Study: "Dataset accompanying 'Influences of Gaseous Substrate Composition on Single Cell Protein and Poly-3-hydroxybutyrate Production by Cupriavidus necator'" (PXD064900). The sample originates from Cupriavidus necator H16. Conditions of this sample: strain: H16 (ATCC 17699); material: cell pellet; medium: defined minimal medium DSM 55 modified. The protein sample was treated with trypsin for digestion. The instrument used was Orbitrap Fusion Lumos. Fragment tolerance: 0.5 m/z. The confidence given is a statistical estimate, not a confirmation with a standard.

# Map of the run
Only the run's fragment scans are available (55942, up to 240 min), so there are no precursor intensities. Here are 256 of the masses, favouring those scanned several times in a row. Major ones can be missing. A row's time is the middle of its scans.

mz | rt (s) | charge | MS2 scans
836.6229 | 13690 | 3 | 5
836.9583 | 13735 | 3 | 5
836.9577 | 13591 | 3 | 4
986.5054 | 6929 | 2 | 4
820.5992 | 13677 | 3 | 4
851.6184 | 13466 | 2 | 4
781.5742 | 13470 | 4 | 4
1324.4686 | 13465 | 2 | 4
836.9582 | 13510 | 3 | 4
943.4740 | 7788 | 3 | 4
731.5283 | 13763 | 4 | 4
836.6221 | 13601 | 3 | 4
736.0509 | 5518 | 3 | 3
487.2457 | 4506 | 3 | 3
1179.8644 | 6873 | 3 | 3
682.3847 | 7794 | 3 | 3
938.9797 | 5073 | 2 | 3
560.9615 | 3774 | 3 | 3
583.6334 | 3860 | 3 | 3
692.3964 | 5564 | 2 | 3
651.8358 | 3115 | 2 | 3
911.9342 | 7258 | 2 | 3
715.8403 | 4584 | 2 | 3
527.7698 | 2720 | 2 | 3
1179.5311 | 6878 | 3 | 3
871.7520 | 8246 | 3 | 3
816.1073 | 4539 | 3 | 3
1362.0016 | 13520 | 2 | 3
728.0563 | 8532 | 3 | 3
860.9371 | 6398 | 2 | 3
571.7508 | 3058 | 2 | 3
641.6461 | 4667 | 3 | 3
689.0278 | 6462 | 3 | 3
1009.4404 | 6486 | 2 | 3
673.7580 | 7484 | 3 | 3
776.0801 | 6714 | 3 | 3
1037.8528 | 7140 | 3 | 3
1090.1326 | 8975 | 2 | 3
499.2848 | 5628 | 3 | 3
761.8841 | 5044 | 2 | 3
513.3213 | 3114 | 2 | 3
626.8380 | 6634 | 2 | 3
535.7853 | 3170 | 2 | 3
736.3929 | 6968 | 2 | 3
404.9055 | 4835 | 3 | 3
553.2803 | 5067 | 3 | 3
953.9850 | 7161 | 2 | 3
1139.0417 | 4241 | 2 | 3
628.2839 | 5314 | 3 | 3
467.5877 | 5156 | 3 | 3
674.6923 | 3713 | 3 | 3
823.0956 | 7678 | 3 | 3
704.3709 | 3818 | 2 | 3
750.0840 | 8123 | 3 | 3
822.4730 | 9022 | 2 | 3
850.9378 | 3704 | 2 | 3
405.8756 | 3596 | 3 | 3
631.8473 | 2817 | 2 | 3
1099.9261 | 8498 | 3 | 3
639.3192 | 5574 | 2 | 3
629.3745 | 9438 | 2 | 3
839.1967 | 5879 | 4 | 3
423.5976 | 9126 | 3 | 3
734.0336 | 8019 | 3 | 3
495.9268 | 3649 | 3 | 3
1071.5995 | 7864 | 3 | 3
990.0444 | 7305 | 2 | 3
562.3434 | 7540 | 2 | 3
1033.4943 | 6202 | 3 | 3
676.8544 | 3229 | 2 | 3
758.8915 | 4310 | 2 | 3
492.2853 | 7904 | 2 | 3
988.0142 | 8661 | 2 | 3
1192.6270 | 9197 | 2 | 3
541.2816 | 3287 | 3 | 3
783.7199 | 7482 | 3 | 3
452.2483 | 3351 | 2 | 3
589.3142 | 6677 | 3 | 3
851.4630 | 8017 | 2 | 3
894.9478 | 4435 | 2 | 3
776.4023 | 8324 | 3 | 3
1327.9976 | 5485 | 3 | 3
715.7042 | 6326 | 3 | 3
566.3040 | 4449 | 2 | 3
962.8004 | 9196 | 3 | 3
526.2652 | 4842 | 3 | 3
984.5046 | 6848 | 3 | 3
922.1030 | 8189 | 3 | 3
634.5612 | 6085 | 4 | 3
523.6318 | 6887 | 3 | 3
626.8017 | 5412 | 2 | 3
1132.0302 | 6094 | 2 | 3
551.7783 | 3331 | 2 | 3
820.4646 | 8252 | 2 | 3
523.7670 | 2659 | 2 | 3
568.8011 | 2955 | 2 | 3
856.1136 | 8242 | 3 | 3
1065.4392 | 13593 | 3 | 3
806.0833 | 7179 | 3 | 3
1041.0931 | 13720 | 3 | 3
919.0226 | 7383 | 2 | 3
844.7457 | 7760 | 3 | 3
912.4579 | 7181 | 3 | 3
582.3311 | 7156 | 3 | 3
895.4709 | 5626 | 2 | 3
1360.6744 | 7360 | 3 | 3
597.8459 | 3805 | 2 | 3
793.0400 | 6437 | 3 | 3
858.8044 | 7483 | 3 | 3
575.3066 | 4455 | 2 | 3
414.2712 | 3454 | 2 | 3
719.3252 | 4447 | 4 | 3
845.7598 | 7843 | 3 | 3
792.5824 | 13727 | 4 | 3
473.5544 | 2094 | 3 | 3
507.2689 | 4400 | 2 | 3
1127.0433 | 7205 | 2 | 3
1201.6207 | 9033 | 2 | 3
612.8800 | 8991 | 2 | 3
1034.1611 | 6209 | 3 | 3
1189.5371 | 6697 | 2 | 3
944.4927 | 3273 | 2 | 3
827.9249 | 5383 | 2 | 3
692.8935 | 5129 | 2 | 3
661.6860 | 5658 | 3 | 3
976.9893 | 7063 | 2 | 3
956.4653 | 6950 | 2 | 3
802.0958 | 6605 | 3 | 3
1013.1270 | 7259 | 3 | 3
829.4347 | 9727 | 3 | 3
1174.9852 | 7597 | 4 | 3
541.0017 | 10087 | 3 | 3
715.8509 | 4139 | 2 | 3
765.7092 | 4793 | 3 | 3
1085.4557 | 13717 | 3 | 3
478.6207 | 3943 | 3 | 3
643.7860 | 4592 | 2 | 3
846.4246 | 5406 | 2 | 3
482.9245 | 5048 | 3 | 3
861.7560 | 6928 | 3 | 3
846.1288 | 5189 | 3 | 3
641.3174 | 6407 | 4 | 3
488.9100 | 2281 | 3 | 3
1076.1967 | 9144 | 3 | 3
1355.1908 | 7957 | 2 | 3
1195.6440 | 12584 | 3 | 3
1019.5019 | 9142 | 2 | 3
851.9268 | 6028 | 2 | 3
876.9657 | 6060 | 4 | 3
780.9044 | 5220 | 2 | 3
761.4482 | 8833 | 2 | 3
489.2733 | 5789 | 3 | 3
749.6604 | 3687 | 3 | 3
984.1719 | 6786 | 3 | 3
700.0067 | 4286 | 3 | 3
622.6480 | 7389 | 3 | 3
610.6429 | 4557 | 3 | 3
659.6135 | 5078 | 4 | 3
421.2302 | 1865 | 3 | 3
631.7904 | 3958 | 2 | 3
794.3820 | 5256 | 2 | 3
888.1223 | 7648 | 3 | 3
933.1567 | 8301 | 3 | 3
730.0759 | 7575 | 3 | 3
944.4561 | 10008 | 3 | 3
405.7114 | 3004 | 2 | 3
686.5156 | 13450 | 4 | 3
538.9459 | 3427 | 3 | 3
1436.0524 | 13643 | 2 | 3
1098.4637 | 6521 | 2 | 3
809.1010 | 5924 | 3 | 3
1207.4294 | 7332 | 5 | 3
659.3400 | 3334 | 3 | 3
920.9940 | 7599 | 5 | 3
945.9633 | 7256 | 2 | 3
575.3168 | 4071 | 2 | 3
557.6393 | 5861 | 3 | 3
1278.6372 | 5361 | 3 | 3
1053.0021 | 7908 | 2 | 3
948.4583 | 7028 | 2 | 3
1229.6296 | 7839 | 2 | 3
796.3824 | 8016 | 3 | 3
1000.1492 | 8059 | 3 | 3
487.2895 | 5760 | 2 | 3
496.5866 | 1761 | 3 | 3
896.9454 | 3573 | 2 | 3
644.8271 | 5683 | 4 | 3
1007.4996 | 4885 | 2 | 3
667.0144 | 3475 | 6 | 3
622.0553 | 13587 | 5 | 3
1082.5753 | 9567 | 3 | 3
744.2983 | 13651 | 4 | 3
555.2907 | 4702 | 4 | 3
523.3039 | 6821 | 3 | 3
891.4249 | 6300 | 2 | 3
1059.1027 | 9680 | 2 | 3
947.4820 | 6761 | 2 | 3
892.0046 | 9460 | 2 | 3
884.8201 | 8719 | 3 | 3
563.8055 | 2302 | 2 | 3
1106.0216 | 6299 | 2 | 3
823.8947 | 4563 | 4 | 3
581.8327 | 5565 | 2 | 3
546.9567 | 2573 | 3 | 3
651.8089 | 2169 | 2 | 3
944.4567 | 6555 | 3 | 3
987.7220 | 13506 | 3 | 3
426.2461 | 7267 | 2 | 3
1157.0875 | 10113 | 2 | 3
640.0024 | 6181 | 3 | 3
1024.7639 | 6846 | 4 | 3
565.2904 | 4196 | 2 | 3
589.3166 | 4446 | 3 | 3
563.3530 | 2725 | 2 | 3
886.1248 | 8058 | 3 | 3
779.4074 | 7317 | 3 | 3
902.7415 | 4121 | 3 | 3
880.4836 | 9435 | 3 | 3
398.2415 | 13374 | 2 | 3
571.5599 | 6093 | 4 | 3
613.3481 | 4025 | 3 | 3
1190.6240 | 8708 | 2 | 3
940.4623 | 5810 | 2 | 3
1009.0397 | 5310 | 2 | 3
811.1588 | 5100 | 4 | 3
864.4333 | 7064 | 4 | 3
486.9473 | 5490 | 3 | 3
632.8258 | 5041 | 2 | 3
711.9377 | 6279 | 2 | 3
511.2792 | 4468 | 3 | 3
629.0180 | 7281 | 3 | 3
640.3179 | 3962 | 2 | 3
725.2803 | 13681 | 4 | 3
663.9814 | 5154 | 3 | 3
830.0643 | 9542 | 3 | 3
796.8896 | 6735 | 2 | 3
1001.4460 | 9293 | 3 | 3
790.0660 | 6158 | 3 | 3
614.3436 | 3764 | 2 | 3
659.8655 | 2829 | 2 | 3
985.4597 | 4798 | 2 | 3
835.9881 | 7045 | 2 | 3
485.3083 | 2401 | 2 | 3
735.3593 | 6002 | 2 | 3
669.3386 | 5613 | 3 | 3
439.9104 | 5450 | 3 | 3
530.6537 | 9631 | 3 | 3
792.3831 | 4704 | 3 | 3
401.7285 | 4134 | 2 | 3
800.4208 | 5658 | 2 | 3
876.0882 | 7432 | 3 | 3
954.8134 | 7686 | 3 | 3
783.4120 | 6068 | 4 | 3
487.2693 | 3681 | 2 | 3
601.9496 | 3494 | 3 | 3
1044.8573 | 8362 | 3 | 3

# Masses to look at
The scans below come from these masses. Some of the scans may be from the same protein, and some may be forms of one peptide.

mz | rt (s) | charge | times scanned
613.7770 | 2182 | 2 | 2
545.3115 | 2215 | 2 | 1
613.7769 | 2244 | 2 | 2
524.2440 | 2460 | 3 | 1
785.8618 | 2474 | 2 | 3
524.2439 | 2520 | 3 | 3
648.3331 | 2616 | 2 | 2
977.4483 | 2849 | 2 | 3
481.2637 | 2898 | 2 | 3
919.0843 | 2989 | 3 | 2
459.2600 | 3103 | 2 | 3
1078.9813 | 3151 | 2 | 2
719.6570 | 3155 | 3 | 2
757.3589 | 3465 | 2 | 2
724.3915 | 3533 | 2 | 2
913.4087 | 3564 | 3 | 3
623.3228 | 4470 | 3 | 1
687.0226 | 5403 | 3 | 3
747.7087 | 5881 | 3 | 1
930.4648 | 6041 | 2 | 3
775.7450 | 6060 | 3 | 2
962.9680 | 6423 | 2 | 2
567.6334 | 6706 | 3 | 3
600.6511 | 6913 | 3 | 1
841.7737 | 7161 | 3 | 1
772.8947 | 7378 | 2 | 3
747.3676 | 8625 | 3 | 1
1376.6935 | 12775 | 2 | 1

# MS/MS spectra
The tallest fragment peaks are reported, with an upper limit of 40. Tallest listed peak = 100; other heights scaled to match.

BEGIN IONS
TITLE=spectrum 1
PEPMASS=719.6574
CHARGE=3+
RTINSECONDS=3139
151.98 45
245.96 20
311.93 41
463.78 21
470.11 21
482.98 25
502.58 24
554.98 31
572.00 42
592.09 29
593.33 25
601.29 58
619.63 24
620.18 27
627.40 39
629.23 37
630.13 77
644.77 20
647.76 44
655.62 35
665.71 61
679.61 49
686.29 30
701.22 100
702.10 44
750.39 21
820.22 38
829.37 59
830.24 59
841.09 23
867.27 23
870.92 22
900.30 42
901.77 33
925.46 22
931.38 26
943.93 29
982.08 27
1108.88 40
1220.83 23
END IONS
Best hit: GEGAEGAGGQADAGEAGAAQAAGGAR 0.90
Protein: Pseudouridine synthase (H16_A2309, Q0K9B6)
Identified fragments:
| m/z | ion |
|---|---|
| 701.22 | y8 |
| 630.13 | y7 |
| 829.37 | y10 |
| 151.98 | y3 2+ |
| 702.10 | y8 isotope |
| 572.00 | b7 |
| 900.30 | y11 |
| 629.23 | b15 2+ or b8 |
| 655.62 | b16-H2O 2+ |
| 686.29 | b9 |
| 620.18 | b15-H2O 2+ |
| 482.98 | b6-H2O |
| 867.27 | b11-H2O |
| 245.96 | y2 |

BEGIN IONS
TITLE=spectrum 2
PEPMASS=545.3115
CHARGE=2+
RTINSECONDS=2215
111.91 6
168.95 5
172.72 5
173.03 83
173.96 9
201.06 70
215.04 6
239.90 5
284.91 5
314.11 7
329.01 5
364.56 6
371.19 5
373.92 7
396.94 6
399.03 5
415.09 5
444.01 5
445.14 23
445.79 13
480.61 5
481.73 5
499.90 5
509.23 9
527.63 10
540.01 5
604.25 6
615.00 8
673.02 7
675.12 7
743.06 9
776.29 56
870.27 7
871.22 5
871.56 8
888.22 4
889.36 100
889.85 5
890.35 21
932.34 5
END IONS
Best hit: TVLTADDVKK 0.99
Protein: Uncharacterized protein, possibly involved in utilization of glycolate and propanediol (H16_A2536, Q0K8P8)
Identified fragments:
| m/z | ion |
|---|---|
| 889.36 | y8 |
| 173.03 | a2 |
| 201.06 | b2 |
| 776.29 | y7 |
| 445.14 | y8 2+ |
| 314.11 | b3 |
| 604.25 | y5 |
| 415.09 | b4 |

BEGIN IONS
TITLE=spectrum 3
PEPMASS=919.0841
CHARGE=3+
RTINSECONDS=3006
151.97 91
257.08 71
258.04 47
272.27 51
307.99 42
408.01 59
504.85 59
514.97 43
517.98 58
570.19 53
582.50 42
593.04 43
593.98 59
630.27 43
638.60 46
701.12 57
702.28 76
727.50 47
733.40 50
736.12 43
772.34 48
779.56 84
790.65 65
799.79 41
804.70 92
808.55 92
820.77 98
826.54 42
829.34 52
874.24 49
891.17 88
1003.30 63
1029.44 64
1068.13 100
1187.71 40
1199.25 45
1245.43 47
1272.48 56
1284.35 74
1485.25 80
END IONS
Relative to scan 1, the neutral mass is about 598.28 Da heavier. Shared peaks include scan 1's y3 2+, y7 and y10. Moved by the same mass: that scan's b9 to 1284.35 (b14 here).
Best hit: QAQDRGEGAEGAGGQADAGEAGAAQAAGGAR 0.90
Protein: Pseudouridine synthase (H16_A2309, Q0K9B6)
Identified fragments:
| m/z | ion |
|---|---|
| 151.97 | y3 2+ |
| 1284.35 | b14 |
| 1029.44 | y12 |
| 1272.48 | y15 |
| 829.34 | y10 |
| 733.40 | b16-H2O 2+ |
| 772.34 | y9 |
| 630.27 | y7 |
| 736.12 | y17 2+ |
| 799.79 | b17 2+ |

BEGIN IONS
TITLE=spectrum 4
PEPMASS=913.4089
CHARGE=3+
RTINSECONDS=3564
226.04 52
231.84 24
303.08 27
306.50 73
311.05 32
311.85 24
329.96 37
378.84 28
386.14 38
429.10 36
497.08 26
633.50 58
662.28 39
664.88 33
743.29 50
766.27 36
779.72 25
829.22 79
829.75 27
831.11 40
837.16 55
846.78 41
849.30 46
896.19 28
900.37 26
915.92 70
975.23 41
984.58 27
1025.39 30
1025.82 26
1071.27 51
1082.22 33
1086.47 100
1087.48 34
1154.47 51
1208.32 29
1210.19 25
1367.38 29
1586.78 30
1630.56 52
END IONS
Best hit: (-17.03)-QAQDRGEGAEGAGGQADAGEAGAAQAAGGAR 0.90
Protein: Pseudouridine synthase (H16_A2309, Q0K9B6)
Identified fragments:
| m/z | ion |
|---|---|
| 1086.47 | y13 |
| 829.22 | y10 or y20 2+ |
| 1154.47 | b26 2+ |
| 1087.48 | y13 isotope |
| 311.05 | b3 |
| 1025.39 | b10 |
| 896.19 | b9 |
| 303.08 | y3 |
| 900.37 | y11 |

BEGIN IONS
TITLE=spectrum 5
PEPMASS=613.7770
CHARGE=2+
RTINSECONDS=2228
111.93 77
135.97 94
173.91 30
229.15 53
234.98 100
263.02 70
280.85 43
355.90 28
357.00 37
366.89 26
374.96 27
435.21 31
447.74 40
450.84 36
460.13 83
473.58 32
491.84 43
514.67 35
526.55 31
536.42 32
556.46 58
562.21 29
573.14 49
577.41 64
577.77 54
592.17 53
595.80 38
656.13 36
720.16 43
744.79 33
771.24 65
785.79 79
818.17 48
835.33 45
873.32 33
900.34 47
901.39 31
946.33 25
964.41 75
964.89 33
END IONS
Best hit: VYEDM(+15.99)INNGR 0.99
Protein: Uncharacterized protein, possibly involved in utilization of glycolate and propanediol (H16_A2536, Q0K8P8)
Identified fragments:
| m/z | ion |
|---|---|
| 234.98 | a2 |
| 135.97 | imm Y |
| 460.13 | y4 |
| 964.41 | y8 |
| 263.02 | b2 |
| 573.14 | y5 |
| 835.33 | y7 |
| 720.16 | y6 |
| 374.96 | b3-NH3 |
| 946.33 | y8-H2O |

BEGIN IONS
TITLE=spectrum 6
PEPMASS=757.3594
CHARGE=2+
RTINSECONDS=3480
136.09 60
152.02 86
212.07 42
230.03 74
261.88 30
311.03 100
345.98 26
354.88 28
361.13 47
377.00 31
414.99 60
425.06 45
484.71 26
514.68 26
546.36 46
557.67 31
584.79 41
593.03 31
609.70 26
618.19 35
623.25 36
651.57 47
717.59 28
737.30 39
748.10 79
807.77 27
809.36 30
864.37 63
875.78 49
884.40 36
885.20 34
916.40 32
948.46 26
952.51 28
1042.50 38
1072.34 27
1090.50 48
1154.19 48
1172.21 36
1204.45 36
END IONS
Best hit: YM(+15.99)NPQQLGQYQK 0.45
Protein: Probable extra-cytoplasmic solute receptor (H16_A2384, Q0K942), if the peptide is right
Identified fragments:
| m/z | ion |
|---|---|
| 311.03 | b2 |
| 748.10 | p-H2O 2+ |
| 864.37 | y7 |
| 425.06 | b3 |
| 623.25 | y5 |
| 1072.34 | y9-NH3 |
| 948.46 | b8 |

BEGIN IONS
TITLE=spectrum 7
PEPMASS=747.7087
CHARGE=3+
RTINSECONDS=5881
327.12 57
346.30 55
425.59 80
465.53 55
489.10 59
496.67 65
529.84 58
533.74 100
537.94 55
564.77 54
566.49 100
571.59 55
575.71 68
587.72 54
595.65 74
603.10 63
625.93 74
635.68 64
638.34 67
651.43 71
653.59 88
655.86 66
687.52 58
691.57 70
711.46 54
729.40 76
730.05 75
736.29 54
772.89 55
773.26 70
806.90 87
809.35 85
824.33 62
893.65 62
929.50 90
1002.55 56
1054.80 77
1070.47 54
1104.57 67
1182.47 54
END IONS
Best hit: no reliable match

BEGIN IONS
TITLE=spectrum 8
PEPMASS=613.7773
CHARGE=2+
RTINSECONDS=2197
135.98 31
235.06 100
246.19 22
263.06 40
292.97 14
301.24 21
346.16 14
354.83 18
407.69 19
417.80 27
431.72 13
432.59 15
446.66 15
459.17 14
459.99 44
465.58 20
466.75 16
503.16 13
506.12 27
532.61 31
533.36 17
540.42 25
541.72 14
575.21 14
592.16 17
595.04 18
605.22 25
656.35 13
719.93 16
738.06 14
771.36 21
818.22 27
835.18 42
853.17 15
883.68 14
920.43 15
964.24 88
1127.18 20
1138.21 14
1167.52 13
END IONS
The same precursor as scan 5. Recurring here: scan 5's b2, y4, y6, y7 and y8.
Best hit: VYEDM(+15.99)INNGR 0.99
Protein: Uncharacterized protein, possibly involved in utilization of glycolate and propanediol (H16_A2536, Q0K8P8)
Identified fragments:
| m/z | ion |
|---|---|
| 235.06 | a2 |
| 964.24 | y8 |
| 459.99 | y4 |
| 835.18 | y7 |
| 263.06 | b2 |
| 135.98 | imm Y |
| 818.22 | y7-NH3 |
| 1127.18 | y9 |
| 719.93 | y6 |
| 853.17 | a7 |
| 346.16 | y3 |

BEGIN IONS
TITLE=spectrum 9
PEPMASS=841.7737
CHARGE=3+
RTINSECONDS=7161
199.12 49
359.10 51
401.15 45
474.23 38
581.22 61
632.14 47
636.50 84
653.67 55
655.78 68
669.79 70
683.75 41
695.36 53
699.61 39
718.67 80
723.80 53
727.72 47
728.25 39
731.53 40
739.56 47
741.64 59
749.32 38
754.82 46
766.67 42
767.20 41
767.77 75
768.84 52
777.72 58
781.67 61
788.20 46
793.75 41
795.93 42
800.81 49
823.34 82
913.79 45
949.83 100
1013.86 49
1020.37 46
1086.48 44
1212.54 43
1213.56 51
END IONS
Best hit: LAQAIEAEGADLAIPVTLDEDGRR 0.60
Protein: Molybdenum cofactor guanylyltransferase (mobA, Q0K8K6), if the peptide is right
Identified fragments:
| m/z | ion |
|---|---|
| 949.83 | y18 2+ |
| 1013.86 | y19 2+ |
| 632.14 | y5 |
| 727.72 | y13 2+ |
| 913.79 | y17 2+ |
| 683.75 | b14 2+ |

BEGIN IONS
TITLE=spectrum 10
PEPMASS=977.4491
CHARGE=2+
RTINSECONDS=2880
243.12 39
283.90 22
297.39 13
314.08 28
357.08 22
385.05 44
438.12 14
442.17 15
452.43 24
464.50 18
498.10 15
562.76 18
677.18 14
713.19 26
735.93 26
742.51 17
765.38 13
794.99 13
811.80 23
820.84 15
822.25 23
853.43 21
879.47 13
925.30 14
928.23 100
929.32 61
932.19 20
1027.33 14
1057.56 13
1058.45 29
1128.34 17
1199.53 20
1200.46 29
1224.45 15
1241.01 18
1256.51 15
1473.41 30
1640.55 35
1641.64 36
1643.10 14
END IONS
Best hit: NAGAPADTGAAEPGSGSEAAPR 0.90
Protein: Pseudouridine synthase (H16_A2309, Q0K9B6)
Identified fragments:
| m/z | ion |
|---|---|
| 928.23 | y10 |
| 929.32 | y10 isotope |
| 243.12 | b3 |
| 1641.64 | y18 isotope |
| 1640.55 | y18 |
| 314.08 | b4 |
| 811.80 | y18-H2O 2+ |
| 1199.53 | y13 |
| 1128.34 | y12 |
| 1256.51 | y14 |
| 820.84 | y18 2+ |
| 879.47 | b11-H2O |
| 1057.56 | y11 |

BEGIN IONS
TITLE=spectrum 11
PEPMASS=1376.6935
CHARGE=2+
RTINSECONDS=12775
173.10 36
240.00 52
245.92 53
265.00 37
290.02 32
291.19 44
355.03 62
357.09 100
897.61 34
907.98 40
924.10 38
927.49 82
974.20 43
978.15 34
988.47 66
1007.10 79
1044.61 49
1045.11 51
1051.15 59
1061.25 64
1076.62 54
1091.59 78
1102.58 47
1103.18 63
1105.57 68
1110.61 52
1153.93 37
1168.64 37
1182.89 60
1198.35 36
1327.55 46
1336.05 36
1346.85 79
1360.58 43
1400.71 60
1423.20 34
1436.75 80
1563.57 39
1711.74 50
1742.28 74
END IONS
Best hit: unassigned

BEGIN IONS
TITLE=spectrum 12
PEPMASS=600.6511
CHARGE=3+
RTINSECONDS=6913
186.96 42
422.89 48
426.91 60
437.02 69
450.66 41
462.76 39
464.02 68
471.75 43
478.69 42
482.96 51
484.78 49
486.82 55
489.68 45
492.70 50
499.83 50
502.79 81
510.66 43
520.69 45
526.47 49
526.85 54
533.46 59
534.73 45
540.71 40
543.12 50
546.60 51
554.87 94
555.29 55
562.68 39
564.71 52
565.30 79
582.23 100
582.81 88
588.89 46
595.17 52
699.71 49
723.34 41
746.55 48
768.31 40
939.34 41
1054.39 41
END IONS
Best hit: unknown

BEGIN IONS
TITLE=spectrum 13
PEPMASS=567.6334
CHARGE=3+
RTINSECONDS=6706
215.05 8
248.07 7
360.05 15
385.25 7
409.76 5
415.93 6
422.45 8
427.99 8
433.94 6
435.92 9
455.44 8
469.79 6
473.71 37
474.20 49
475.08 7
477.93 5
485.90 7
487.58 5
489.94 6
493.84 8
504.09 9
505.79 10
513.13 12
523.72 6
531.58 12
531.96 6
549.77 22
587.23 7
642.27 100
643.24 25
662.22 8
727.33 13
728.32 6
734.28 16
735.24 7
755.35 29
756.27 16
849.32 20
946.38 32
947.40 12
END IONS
Best hit: RLDAGEIPDFLPETK 0.50; RLDAGELPDFLPETK 0.50
Protein: Malate synthase (aceB, Q0K9K7)
Identified fragments for the leading candidate:
| m/z | ion |
|---|---|
| 642.27 | b6 |
| 474.20 | y4 |
| 473.71 | y8 2+ |
| 946.38 | y8 |
| 755.35 | b7 |
| 643.24 | b6 isotope |
| 849.32 | y7 |
| 756.27 | b7 isotope |
| 734.28 | y6 |
| 360.05 | y3-NH3 |
| 727.33 | b13 2+ |
| 947.40 | y8 isotope |
| 513.13 | b5 |
| 248.07 | y2 |
| 475.08 | y4 isotope |
| 587.23 | y5 |
| 735.24 | y6 isotope |
| 385.25 | b3 |

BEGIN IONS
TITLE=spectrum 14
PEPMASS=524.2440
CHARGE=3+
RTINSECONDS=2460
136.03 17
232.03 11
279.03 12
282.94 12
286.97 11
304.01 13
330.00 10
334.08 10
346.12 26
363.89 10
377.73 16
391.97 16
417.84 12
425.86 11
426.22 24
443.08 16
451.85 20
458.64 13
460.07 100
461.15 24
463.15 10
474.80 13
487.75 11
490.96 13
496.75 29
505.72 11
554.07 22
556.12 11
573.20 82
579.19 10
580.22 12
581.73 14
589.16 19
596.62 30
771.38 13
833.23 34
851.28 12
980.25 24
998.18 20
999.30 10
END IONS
Best hit: ESKVYEDM(+15.99)INNGR 0.99
Protein: Uncharacterized protein, possibly involved in utilization of glycolate and propanediol (H16_A2536, Q0K8P8)
Identified fragments:
| m/z | ion |
|---|---|
| 460.07 | y4 |
| 573.20 | y5 |
| 833.23 | b7-H2O |
| 346.12 | y3 |
| 426.22 | b7 2+ or b4-H2O |
| 461.15 | y4 isotope |
| 998.18 | b8 |
| 589.16 | b5-H2O |
| 136.03 | imm Y |
| 443.08 | y4-NH3 |
| 304.01 | b5 2+ |
| 851.28 | b7 |
| 556.12 | b9 2+ or y5-NH3 |
| 232.03 | y2 |
| 579.19 | a5 |
| 999.30 | b8 isotope |

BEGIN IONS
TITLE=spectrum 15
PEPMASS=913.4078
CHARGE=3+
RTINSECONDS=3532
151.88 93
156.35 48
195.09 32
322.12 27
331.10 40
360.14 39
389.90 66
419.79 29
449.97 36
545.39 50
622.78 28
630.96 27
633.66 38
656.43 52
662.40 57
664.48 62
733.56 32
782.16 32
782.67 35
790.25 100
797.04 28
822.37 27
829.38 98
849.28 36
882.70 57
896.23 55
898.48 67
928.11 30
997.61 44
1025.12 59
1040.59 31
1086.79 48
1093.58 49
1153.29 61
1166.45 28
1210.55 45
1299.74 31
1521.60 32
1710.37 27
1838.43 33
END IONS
Best hit: (-17.03)-QAQDRGEGAEGAGGQADAGEAGAAQAAGGAR 0.90
Protein: Pseudouridine synthase (H16_A2309, Q0K9B6)
Identified fragments:
| m/z | ion |
|---|---|
| 829.38 | y10 |
| 1153.29 | b12 |
| 1025.12 | b10 |
| 896.23 | b9 |
| 1210.55 | b13 |
| 360.14 | y4 |
| 733.56 | b16 2+ |

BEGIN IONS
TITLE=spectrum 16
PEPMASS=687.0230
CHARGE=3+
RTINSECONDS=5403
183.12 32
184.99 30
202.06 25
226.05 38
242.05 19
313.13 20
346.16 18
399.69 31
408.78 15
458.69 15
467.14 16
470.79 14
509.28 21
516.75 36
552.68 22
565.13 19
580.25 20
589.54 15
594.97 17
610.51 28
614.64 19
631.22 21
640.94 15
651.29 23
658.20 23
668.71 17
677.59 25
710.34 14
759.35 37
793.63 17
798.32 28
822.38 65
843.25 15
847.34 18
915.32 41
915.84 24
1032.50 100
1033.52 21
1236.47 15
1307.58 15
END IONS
Best hit: NDPQSPIAGM(+15.99)PILEAYKAK 0.99
Protein: NAD(P) transhydrogenase subunit beta (pntB3, Q0K715)
Identified fragments:
| m/z | ion |
|---|---|
| 1032.50 | y9 |
| 822.38 | y7 |
| 915.32 | y17 2+ |
| 759.35 | y14 2+ |
| 516.75 | y9 2+ |
| 202.06 | a2 |
| 509.28 | y4 |
| 1033.52 | y9 isotope |
| 580.25 | y5 |
| 346.16 | y3 |
| 1236.47 | y11 |
| 1307.58 | y12 |

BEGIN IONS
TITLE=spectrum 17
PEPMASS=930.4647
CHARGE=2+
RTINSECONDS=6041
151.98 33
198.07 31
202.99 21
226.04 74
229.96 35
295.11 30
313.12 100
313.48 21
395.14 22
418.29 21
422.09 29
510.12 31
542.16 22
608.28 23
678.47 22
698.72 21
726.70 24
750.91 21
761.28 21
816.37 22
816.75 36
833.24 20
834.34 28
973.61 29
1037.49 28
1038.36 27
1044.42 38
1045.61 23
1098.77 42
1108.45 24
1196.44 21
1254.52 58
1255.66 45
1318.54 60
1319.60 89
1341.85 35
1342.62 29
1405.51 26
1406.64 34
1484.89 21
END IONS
Relative to scan 16, the neutral mass is about 199.13 Da lighter. Shifted by that mass: scan 16's y9 to 833.24 (y7 here), y11 to 1037.49 (y9 here), y12 to 1108.45 (y10 here).
Best hit: NDPQSPIAGM(+15.99)PILEAYK 0.90
Protein: NAD(P) transhydrogenase subunit beta (pntB3, Q0K715)
Identified fragments:
| m/z | ion |
|---|---|
| 1318.54 | y12 |
| 229.96 | b2 |
| 510.12 | y4 |
| 1037.49 | y9 |
| 1405.51 | y13 |
| 1108.45 | y10 |
| 816.37 | y7-NH3 |
| 542.16 | b5 |
| 833.24 | y7 |

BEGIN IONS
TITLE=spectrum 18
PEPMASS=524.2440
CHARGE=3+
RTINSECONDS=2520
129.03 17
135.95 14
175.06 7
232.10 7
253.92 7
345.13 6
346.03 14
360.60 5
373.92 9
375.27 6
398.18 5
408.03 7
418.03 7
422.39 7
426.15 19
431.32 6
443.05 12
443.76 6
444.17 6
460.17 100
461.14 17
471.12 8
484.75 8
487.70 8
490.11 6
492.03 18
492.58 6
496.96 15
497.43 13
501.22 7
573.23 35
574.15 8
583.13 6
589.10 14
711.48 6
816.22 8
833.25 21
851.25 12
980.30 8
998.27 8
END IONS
The same precursor as scan 14. Shared peaks include scan 14's b7, b8, y2, y3, y4 and y5.
Best hit: ESKVYEDM(+15.99)INNGR 0.99
Protein: Uncharacterized protein, possibly involved in utilization of glycolate and propanediol (H16_A2536, Q0K8P8)
Identified fragments:
| m/z | ion |
|---|---|
| 460.17 | y4 |
| 573.23 | y5 |
| 833.25 | b7-H2O |
| 426.15 | b4-H2O or b7 2+ |
| 461.14 | y4 isotope |
| 589.10 | b5-H2O |
| 135.95 | imm Y |
| 346.03 | y3 |
| 443.05 | y4-NH3 |
| 851.25 | b7 |
| 998.27 | b8 |
| 980.30 | b8-H2O |
| 574.15 | y5 isotope |
| 232.10 | y2 |
| 175.06 | y1 |
| 345.13 | b3 |
| 444.17 | b4 |
| 360.60 | y6 2+ |

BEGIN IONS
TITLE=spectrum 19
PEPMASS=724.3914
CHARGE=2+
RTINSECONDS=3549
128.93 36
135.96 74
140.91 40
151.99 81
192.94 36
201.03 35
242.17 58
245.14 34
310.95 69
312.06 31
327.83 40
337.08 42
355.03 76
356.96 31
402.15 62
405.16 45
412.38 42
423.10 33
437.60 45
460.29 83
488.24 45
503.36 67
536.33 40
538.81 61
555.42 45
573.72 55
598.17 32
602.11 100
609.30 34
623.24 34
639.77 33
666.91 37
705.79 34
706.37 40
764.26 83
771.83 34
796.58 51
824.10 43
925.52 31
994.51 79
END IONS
Best hit: ILQVTEQTTTGTR 0.90
Protein: Methyl-accepting chemotaxis protein (pilJ, Q0KDN4)
Identified fragments:
| m/z | ion |
|---|---|
| 764.26 | y7 |
| 994.51 | y9 |
| 355.03 | b3 |
| 555.42 | b5 |

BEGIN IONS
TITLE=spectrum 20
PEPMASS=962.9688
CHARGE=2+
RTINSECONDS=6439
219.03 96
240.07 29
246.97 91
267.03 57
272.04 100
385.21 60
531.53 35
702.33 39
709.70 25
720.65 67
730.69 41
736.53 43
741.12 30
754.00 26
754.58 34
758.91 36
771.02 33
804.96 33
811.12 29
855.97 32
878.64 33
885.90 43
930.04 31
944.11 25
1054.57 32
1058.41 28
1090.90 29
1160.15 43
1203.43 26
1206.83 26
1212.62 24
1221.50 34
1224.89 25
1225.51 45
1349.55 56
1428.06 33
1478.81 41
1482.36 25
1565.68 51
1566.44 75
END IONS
Best hit: FVISEQYDNEDTVIPR 0.99
Protein: Pseudouridine synthase (H16_A2309, Q0K9B6)
Identified fragments:
| m/z | ion |
|---|---|
| 272.04 | y2 |
| 219.03 | a2 |
| 246.97 | b2 |
| 385.21 | y3 |
| 1349.55 | y11 |
| 1565.68 | y13 |
| 1225.51 | b10 |
| 1478.81 | y12 |
| 1221.50 | y10 |
| 1058.41 | y9 |
| 1203.43 | y10-H2O |

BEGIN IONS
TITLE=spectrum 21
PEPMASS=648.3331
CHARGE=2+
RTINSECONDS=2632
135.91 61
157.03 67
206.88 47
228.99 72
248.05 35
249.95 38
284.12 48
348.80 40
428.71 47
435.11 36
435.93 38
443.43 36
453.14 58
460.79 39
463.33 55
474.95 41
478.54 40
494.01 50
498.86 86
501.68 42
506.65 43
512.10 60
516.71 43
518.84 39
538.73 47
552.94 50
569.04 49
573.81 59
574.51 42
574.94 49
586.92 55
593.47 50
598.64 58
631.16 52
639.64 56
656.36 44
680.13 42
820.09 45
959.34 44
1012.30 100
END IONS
Best hit: no reliable match

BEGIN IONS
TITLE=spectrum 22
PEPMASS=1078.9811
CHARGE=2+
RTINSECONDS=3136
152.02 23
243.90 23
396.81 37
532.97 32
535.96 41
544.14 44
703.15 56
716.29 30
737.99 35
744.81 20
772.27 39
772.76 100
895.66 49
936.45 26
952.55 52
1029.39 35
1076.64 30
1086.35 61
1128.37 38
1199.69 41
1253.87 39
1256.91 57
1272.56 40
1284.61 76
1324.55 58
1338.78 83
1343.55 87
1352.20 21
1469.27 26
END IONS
Against scan 3, the neutral mass is about 598.28 Da lighter. The peaks in common include that scan's y9, y12 and y15.
Best hit: GEGAEGAGGQADAGEAGAAQAAGGAR 0.60
Protein: Pseudouridine synthase (H16_A2309, Q0K9B6), if the peptide is right
Identified fragments:
| m/z | ion |
|---|---|
| 1343.55 | y16 |
| 1086.35 | y13 |
| 544.14 | y13 2+ or a7 |
| 1272.56 | y15 |
| 772.27 | y9 |
| 1128.37 | b14 |
| 1029.39 | y12 |
| 243.90 | b3 |

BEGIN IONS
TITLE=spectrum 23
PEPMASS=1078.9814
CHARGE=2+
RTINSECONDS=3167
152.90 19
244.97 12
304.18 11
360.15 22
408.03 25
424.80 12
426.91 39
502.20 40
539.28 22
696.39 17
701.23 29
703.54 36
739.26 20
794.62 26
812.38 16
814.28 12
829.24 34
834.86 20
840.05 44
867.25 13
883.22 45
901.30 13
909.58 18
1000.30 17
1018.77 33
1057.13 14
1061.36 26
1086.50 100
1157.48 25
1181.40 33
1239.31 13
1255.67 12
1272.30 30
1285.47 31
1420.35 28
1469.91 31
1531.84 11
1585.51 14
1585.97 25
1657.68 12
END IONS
Best hit: GEGAEGAGGQADAGEAGAAQAAGGAR 0.90
Protein: Pseudouridine synthase (H16_A2309, Q0K9B6)
Identified fragments:
| m/z | ion |
|---|---|
| 1086.50 | y13 |
| 502.20 | y6 |
| 829.24 | y10 |
| 1272.30 | y15 |
| 701.23 | y8 |
| 1157.48 | y14 |
| 360.15 | y4 |
| 1000.30 | b12 |
| 812.38 | y10-NH3 |
| 1585.51 | y19 |
| 867.25 | b11-H2O |
| 1239.31 | b15-H2O |
| 814.28 | b10 |

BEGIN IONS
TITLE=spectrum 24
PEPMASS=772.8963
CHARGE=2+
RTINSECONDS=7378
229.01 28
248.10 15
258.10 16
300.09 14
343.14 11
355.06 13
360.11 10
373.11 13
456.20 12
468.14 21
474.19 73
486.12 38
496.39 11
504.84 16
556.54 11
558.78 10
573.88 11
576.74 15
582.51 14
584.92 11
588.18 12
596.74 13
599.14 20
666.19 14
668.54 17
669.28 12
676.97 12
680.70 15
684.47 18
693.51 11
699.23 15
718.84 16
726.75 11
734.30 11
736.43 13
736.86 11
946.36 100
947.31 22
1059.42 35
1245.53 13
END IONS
Best hit: LDAGEIPDFLPETK 0.50; LDAGELPDFLPETK 0.50
Protein: Malate synthase (aceB, Q0K9K7)
Identified fragments for the leading candidate:
| m/z | ion |
|---|---|
| 946.36 | y8 |
| 474.19 | y4 |
| 486.12 | b5 |
| 1059.42 | y9 |
| 229.01 | b2 |
| 947.31 | y8 isotope |
| 468.14 | b5-H2O |
| 599.14 | b6 |
| 248.10 | y2 |
| 300.09 | b3 |
| 1245.53 | y11 |
| 456.20 | y4-H2O |
| 734.30 | y6 |
| 360.11 | y3-NH3 |

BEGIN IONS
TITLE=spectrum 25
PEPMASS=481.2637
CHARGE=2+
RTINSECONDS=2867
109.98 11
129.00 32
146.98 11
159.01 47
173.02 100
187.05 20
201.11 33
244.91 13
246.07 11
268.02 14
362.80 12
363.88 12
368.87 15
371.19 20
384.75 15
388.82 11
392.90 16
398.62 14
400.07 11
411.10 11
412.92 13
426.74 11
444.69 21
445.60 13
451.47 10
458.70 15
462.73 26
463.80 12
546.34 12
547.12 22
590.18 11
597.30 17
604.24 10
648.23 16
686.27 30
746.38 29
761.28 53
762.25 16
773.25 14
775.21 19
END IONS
Relative to scan 2, this peptide measures about 128.10 Da lighter. Shared peaks include scan 2's b2. Shifted by that mass: that scan's y7 to 648.23 (y6 here), y8 to 761.28 (y7 here).
Best hit: TVLTADDVK 0.99
Protein: Uncharacterized protein, possibly involved in utilization of glycolate and propanediol (H16_A2536, Q0K8P8)
Identified fragments:
| m/z | ion |
|---|---|
| 173.02 | a2 |
| 761.28 | y7 |
| 201.11 | b2 |
| 129.00 | y1-H2O |
| 547.12 | y5 |
| 762.25 | y7 isotope |
| 648.23 | y6 |
| 146.98 | y1 |

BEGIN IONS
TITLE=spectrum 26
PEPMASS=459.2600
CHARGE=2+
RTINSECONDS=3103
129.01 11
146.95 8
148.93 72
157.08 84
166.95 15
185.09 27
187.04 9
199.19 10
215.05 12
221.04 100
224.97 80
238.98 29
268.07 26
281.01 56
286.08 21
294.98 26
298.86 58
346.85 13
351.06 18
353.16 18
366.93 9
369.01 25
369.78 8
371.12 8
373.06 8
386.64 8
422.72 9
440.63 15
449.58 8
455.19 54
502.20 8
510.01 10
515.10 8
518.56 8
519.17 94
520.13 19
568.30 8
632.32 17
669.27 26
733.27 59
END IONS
Best hit: AITLPAGM(+15.99)K 0.99
Protein: Malate synthase (aceB, Q0K9K7)
Identified fragments:
| m/z | ion |
|---|---|
| 519.17 | y5 |
| 157.08 | a2 |
| 733.27 | y7 |
| 185.09 | b2 |
| 268.07 | b3-H2O |
| 286.08 | b3 |
| 520.13 | y5 isotope |
| 351.06 | y3 |
| 632.32 | y6 |
| 166.95 | b2-H2O |
| 129.01 | y1-H2O |
| 146.95 | y1 |
| 371.12 | a4 |
| 502.20 | y5-NH3 |

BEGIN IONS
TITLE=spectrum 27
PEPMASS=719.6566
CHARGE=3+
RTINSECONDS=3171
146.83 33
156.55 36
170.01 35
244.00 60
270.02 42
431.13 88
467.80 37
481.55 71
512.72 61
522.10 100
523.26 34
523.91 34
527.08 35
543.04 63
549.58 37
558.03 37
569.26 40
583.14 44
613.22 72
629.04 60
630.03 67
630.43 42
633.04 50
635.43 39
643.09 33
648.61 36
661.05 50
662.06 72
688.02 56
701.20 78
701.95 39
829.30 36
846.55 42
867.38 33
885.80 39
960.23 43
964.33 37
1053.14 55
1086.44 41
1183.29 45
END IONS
The same neutral mass as scan 23, in a different charge state and at about the same time. The peaks in common include scan 23's y8, y10 and y13.
Best hit: GEGAEGAGGQADAGEAGAAQAAGGAR 0.90
Protein: Pseudouridine synthase (H16_A2309, Q0K9B6)
Identified fragments:
| m/z | ion |
|---|---|
| 431.13 | y5 |
| 701.20 | y8 |
| 630.03 | y7 |
| 244.00 | b3 |
| 629.04 | b8 or b15 2+ |
| 1086.44 | y13 |
| 829.30 | y10 |

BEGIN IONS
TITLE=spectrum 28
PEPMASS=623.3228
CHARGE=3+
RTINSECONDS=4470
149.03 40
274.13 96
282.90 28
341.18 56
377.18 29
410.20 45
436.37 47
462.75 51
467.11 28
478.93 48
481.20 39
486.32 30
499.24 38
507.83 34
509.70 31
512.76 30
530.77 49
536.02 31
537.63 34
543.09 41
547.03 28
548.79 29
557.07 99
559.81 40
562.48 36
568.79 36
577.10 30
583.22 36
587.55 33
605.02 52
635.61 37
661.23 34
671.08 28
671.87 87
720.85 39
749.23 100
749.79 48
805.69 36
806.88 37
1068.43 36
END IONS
Best hit: EQLGVAEERAEVPADVR 0.90
Protein: Molybdopterin synthase sulfur carrier subunit (moaD, Q0K9G1)
Identified fragments:
| m/z | ion |
|---|---|
| 749.23 | y14 2+ |
| 557.07 | y5 |
| 274.13 | y2 |
| 481.20 | y13 3+ |
| 720.85 | y13 2+ |
| 671.08 | y12 2+ |

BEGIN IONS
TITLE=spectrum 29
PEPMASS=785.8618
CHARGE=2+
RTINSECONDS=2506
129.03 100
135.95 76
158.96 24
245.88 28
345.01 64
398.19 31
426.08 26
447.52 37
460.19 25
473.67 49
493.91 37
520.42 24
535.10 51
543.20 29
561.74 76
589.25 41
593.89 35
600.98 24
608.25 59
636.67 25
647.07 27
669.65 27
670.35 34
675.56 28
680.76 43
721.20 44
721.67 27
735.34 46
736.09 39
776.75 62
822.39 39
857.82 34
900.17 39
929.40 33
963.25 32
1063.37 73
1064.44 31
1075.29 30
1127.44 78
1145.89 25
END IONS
Best hit: ESKVYEDM(+15.99)INNGR 0.95
Protein: Uncharacterized protein, possibly involved in utilization of glycolate and propanediol (H16_A2536, Q0K8P8)
Identified fragments:
| m/z | ion |
|---|---|
| 1127.44 | y9 |
| 135.95 | imm Y |
| 345.01 | b3 |
| 776.75 | p-H2O 2+ |
| 721.20 | y12 2+ |
| 589.25 | b5-H2O |
| 670.35 | b11 2+ |
| 426.08 | b4-H2O |
| 460.19 | y4 |

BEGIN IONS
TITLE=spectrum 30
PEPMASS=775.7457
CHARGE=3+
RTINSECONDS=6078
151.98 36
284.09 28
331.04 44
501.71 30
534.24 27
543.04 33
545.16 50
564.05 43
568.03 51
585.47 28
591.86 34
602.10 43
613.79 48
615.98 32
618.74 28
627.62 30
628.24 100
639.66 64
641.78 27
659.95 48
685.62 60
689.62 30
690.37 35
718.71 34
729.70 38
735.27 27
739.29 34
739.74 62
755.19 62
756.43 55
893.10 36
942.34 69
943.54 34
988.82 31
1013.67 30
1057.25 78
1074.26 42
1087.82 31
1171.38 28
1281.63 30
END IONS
Best hit: IGDAPPQPLPAPASADAQPLSGVR 0.90
Protein: CoA transferase (H16_A2783, Q0K809)
Identified fragments:
| m/z | ion |
|---|---|
| 628.24 | y6 |
| 942.34 | y9 |
| 613.79 | b13 2+ |
| 331.04 | y3 |
| 718.71 | y15 2+ |
| 1171.38 | y12 |

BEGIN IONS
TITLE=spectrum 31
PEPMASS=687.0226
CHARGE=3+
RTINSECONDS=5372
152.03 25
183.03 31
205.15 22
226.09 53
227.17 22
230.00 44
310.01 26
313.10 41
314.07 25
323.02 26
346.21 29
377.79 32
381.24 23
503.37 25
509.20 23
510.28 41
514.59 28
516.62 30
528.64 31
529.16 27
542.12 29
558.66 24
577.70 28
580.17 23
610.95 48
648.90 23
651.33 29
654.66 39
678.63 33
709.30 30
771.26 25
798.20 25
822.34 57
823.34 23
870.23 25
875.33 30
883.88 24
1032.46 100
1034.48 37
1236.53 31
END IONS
Same precursor as scan 16. Recurring here: that scan's y3, y4, y5, y7, y9, y9 2+ and y11.
Best hit: NDPQSPIAGM(+15.99)PILEAYKAK 0.99
Protein: NAD(P) transhydrogenase subunit beta (pntB3, Q0K715)
Identified fragments:
| m/z | ion |
|---|---|
| 1032.46 | y9 |
| 822.34 | y7 |
| 610.95 | y17 3+ |
| 230.00 | b2 |
| 654.66 | y12 2+ |
| 1236.53 | y11 |
| 516.62 | y9 2+ |
| 709.30 | y6 |
| 542.12 | b5 |
| 346.21 | y3 |
| 514.59 | b10 2+ |
| 310.01 | b3-NH3 |
| 509.20 | y4 |
| 580.17 | y5 |
| 648.90 | y18 3+ |

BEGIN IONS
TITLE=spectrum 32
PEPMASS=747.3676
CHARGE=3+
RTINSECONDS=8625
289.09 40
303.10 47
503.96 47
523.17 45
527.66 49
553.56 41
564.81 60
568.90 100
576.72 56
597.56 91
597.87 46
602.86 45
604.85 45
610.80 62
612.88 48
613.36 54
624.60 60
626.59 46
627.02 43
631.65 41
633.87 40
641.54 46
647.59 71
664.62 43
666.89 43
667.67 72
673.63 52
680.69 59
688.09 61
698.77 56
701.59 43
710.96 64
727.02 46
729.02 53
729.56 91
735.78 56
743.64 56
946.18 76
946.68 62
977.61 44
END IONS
Best hit: no peptide assigned

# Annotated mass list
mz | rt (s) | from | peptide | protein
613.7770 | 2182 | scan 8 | VYEDM(+15.99)INNGR | Uncharacterized protein, possibly involved in utilization of glycolate and propanediol (Q0K8P8)
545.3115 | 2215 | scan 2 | TVLTADDVKK | Uncharacterized protein, possibly involved in utilization of glycolate and propanediol (Q0K8P8)
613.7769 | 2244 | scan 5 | VYEDM(+15.99)INNGR | Uncharacterized protein, possibly involved in utilization of glycolate and propanediol (Q0K8P8)
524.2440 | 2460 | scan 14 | ESKVYEDM(+15.99)INNGR | Uncharacterized protein, possibly involved in utilization of glycolate and propanediol (Q0K8P8)
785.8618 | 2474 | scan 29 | ESKVYEDM(+15.99)INNGR | Uncharacterized protein, possibly involved in utilization of glycolate and propanediol (Q0K8P8)
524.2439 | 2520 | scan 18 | ESKVYEDM(+15.99)INNGR | Uncharacterized protein, possibly involved in utilization of glycolate and propanediol (Q0K8P8)
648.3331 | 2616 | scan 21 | unlabelled | -
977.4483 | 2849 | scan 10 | NAGAPADTGAAEPGSGSEAAPR | Pseudouridine synthase (Q0K9B6)
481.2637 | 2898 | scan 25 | TVLTADDVK | Uncharacterized protein, possibly involved in utilization of glycolate and propanediol (Q0K8P8)
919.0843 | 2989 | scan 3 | QAQDRGEGAEGAGGQADAGEAGAAQAAGGAR | Pseudouridine synthase (Q0K9B6)
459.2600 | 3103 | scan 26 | AITLPAGM(+15.99)K | aceB
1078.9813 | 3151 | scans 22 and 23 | GEGAEGAGGQADAGEAGAAQAAGGAR | Pseudouridine synthase (Q0K9B6)
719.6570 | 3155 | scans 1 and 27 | GEGAEGAGGQADAGEAGAAQAAGGAR | Pseudouridine synthase (Q0K9B6)
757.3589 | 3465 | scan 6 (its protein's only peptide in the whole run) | YM(+15.99)NPQQLGQYQK (only a guess) | Probable extra-cytoplasmic solute receptor (Q0K942), if the peptide is right (rests on one peptide)
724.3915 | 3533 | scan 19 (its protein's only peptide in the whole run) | ILQVTEQTTTGTR | pilJ (rests on one peptide)
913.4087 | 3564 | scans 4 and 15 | (-17.03)-QAQDRGEGAEGAGGQADAGEAGAAQAAGGAR | Pseudouridine synthase (Q0K9B6)
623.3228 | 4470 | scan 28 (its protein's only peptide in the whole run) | EQLGVAEERAEVPADVR | moaD (rests on one peptide)
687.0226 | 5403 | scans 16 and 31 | NDPQSPIAGM(+15.99)PILEAYKAK | pntB3
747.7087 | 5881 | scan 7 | unlabelled | -
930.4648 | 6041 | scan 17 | NDPQSPIAGM(+15.99)PILEAYK | pntB3
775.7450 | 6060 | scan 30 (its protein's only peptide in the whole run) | IGDAPPQPLPAPASADAQPLSGVR | CoA transferase (Q0K809) (rests on one peptide)
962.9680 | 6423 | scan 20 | FVISEQYDNEDTVIPR | Pseudouridine synthase (Q0K9B6)
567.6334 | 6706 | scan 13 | RLDAGEIPDFLPETK (I or L uncertain) | aceB
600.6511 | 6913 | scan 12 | unlabelled | -
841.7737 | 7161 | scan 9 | LAQAIEAEGADLAIPVTLDEDGRR (uncertain) | mobA, if the peptide is right
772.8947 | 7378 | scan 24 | LDAGEIPDFLPETK (I or L uncertain) | aceB
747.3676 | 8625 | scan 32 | unlabelled | -
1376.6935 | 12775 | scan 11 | unlabelled | -

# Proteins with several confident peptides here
- Scans 1, 3, 4, 10, 15, 20, 23 and 27: 4 peptides of Pseudouridine synthase (H16_A2309, Q0K9B6). These scans cover residues 19-40, 57-87 and 193-208 of its 629 residues. Scan 22 may belong here too.
- Scans 2, 5, 8, 14, 18, 25 and 29: 4 peptides of Uncharacterized protein, possibly involved in utilization of glycolate and propanediol (H16_A2536, Q0K8P8). These scans cover residues 12-21 and 78-90 of its 142 residues.
- Scans 13, 24 and 26: 3 peptides of Malate synthase (aceB, Q0K9K7). These scans cover residues 2-10 and 55-69 of its 528 residues.
- Scans 16, 17 and 31: 2 peptides of NAD(P) transhydrogenase subunit beta (pntB3, Q0K715). These scans cover residues 427-445 of its 490 residues.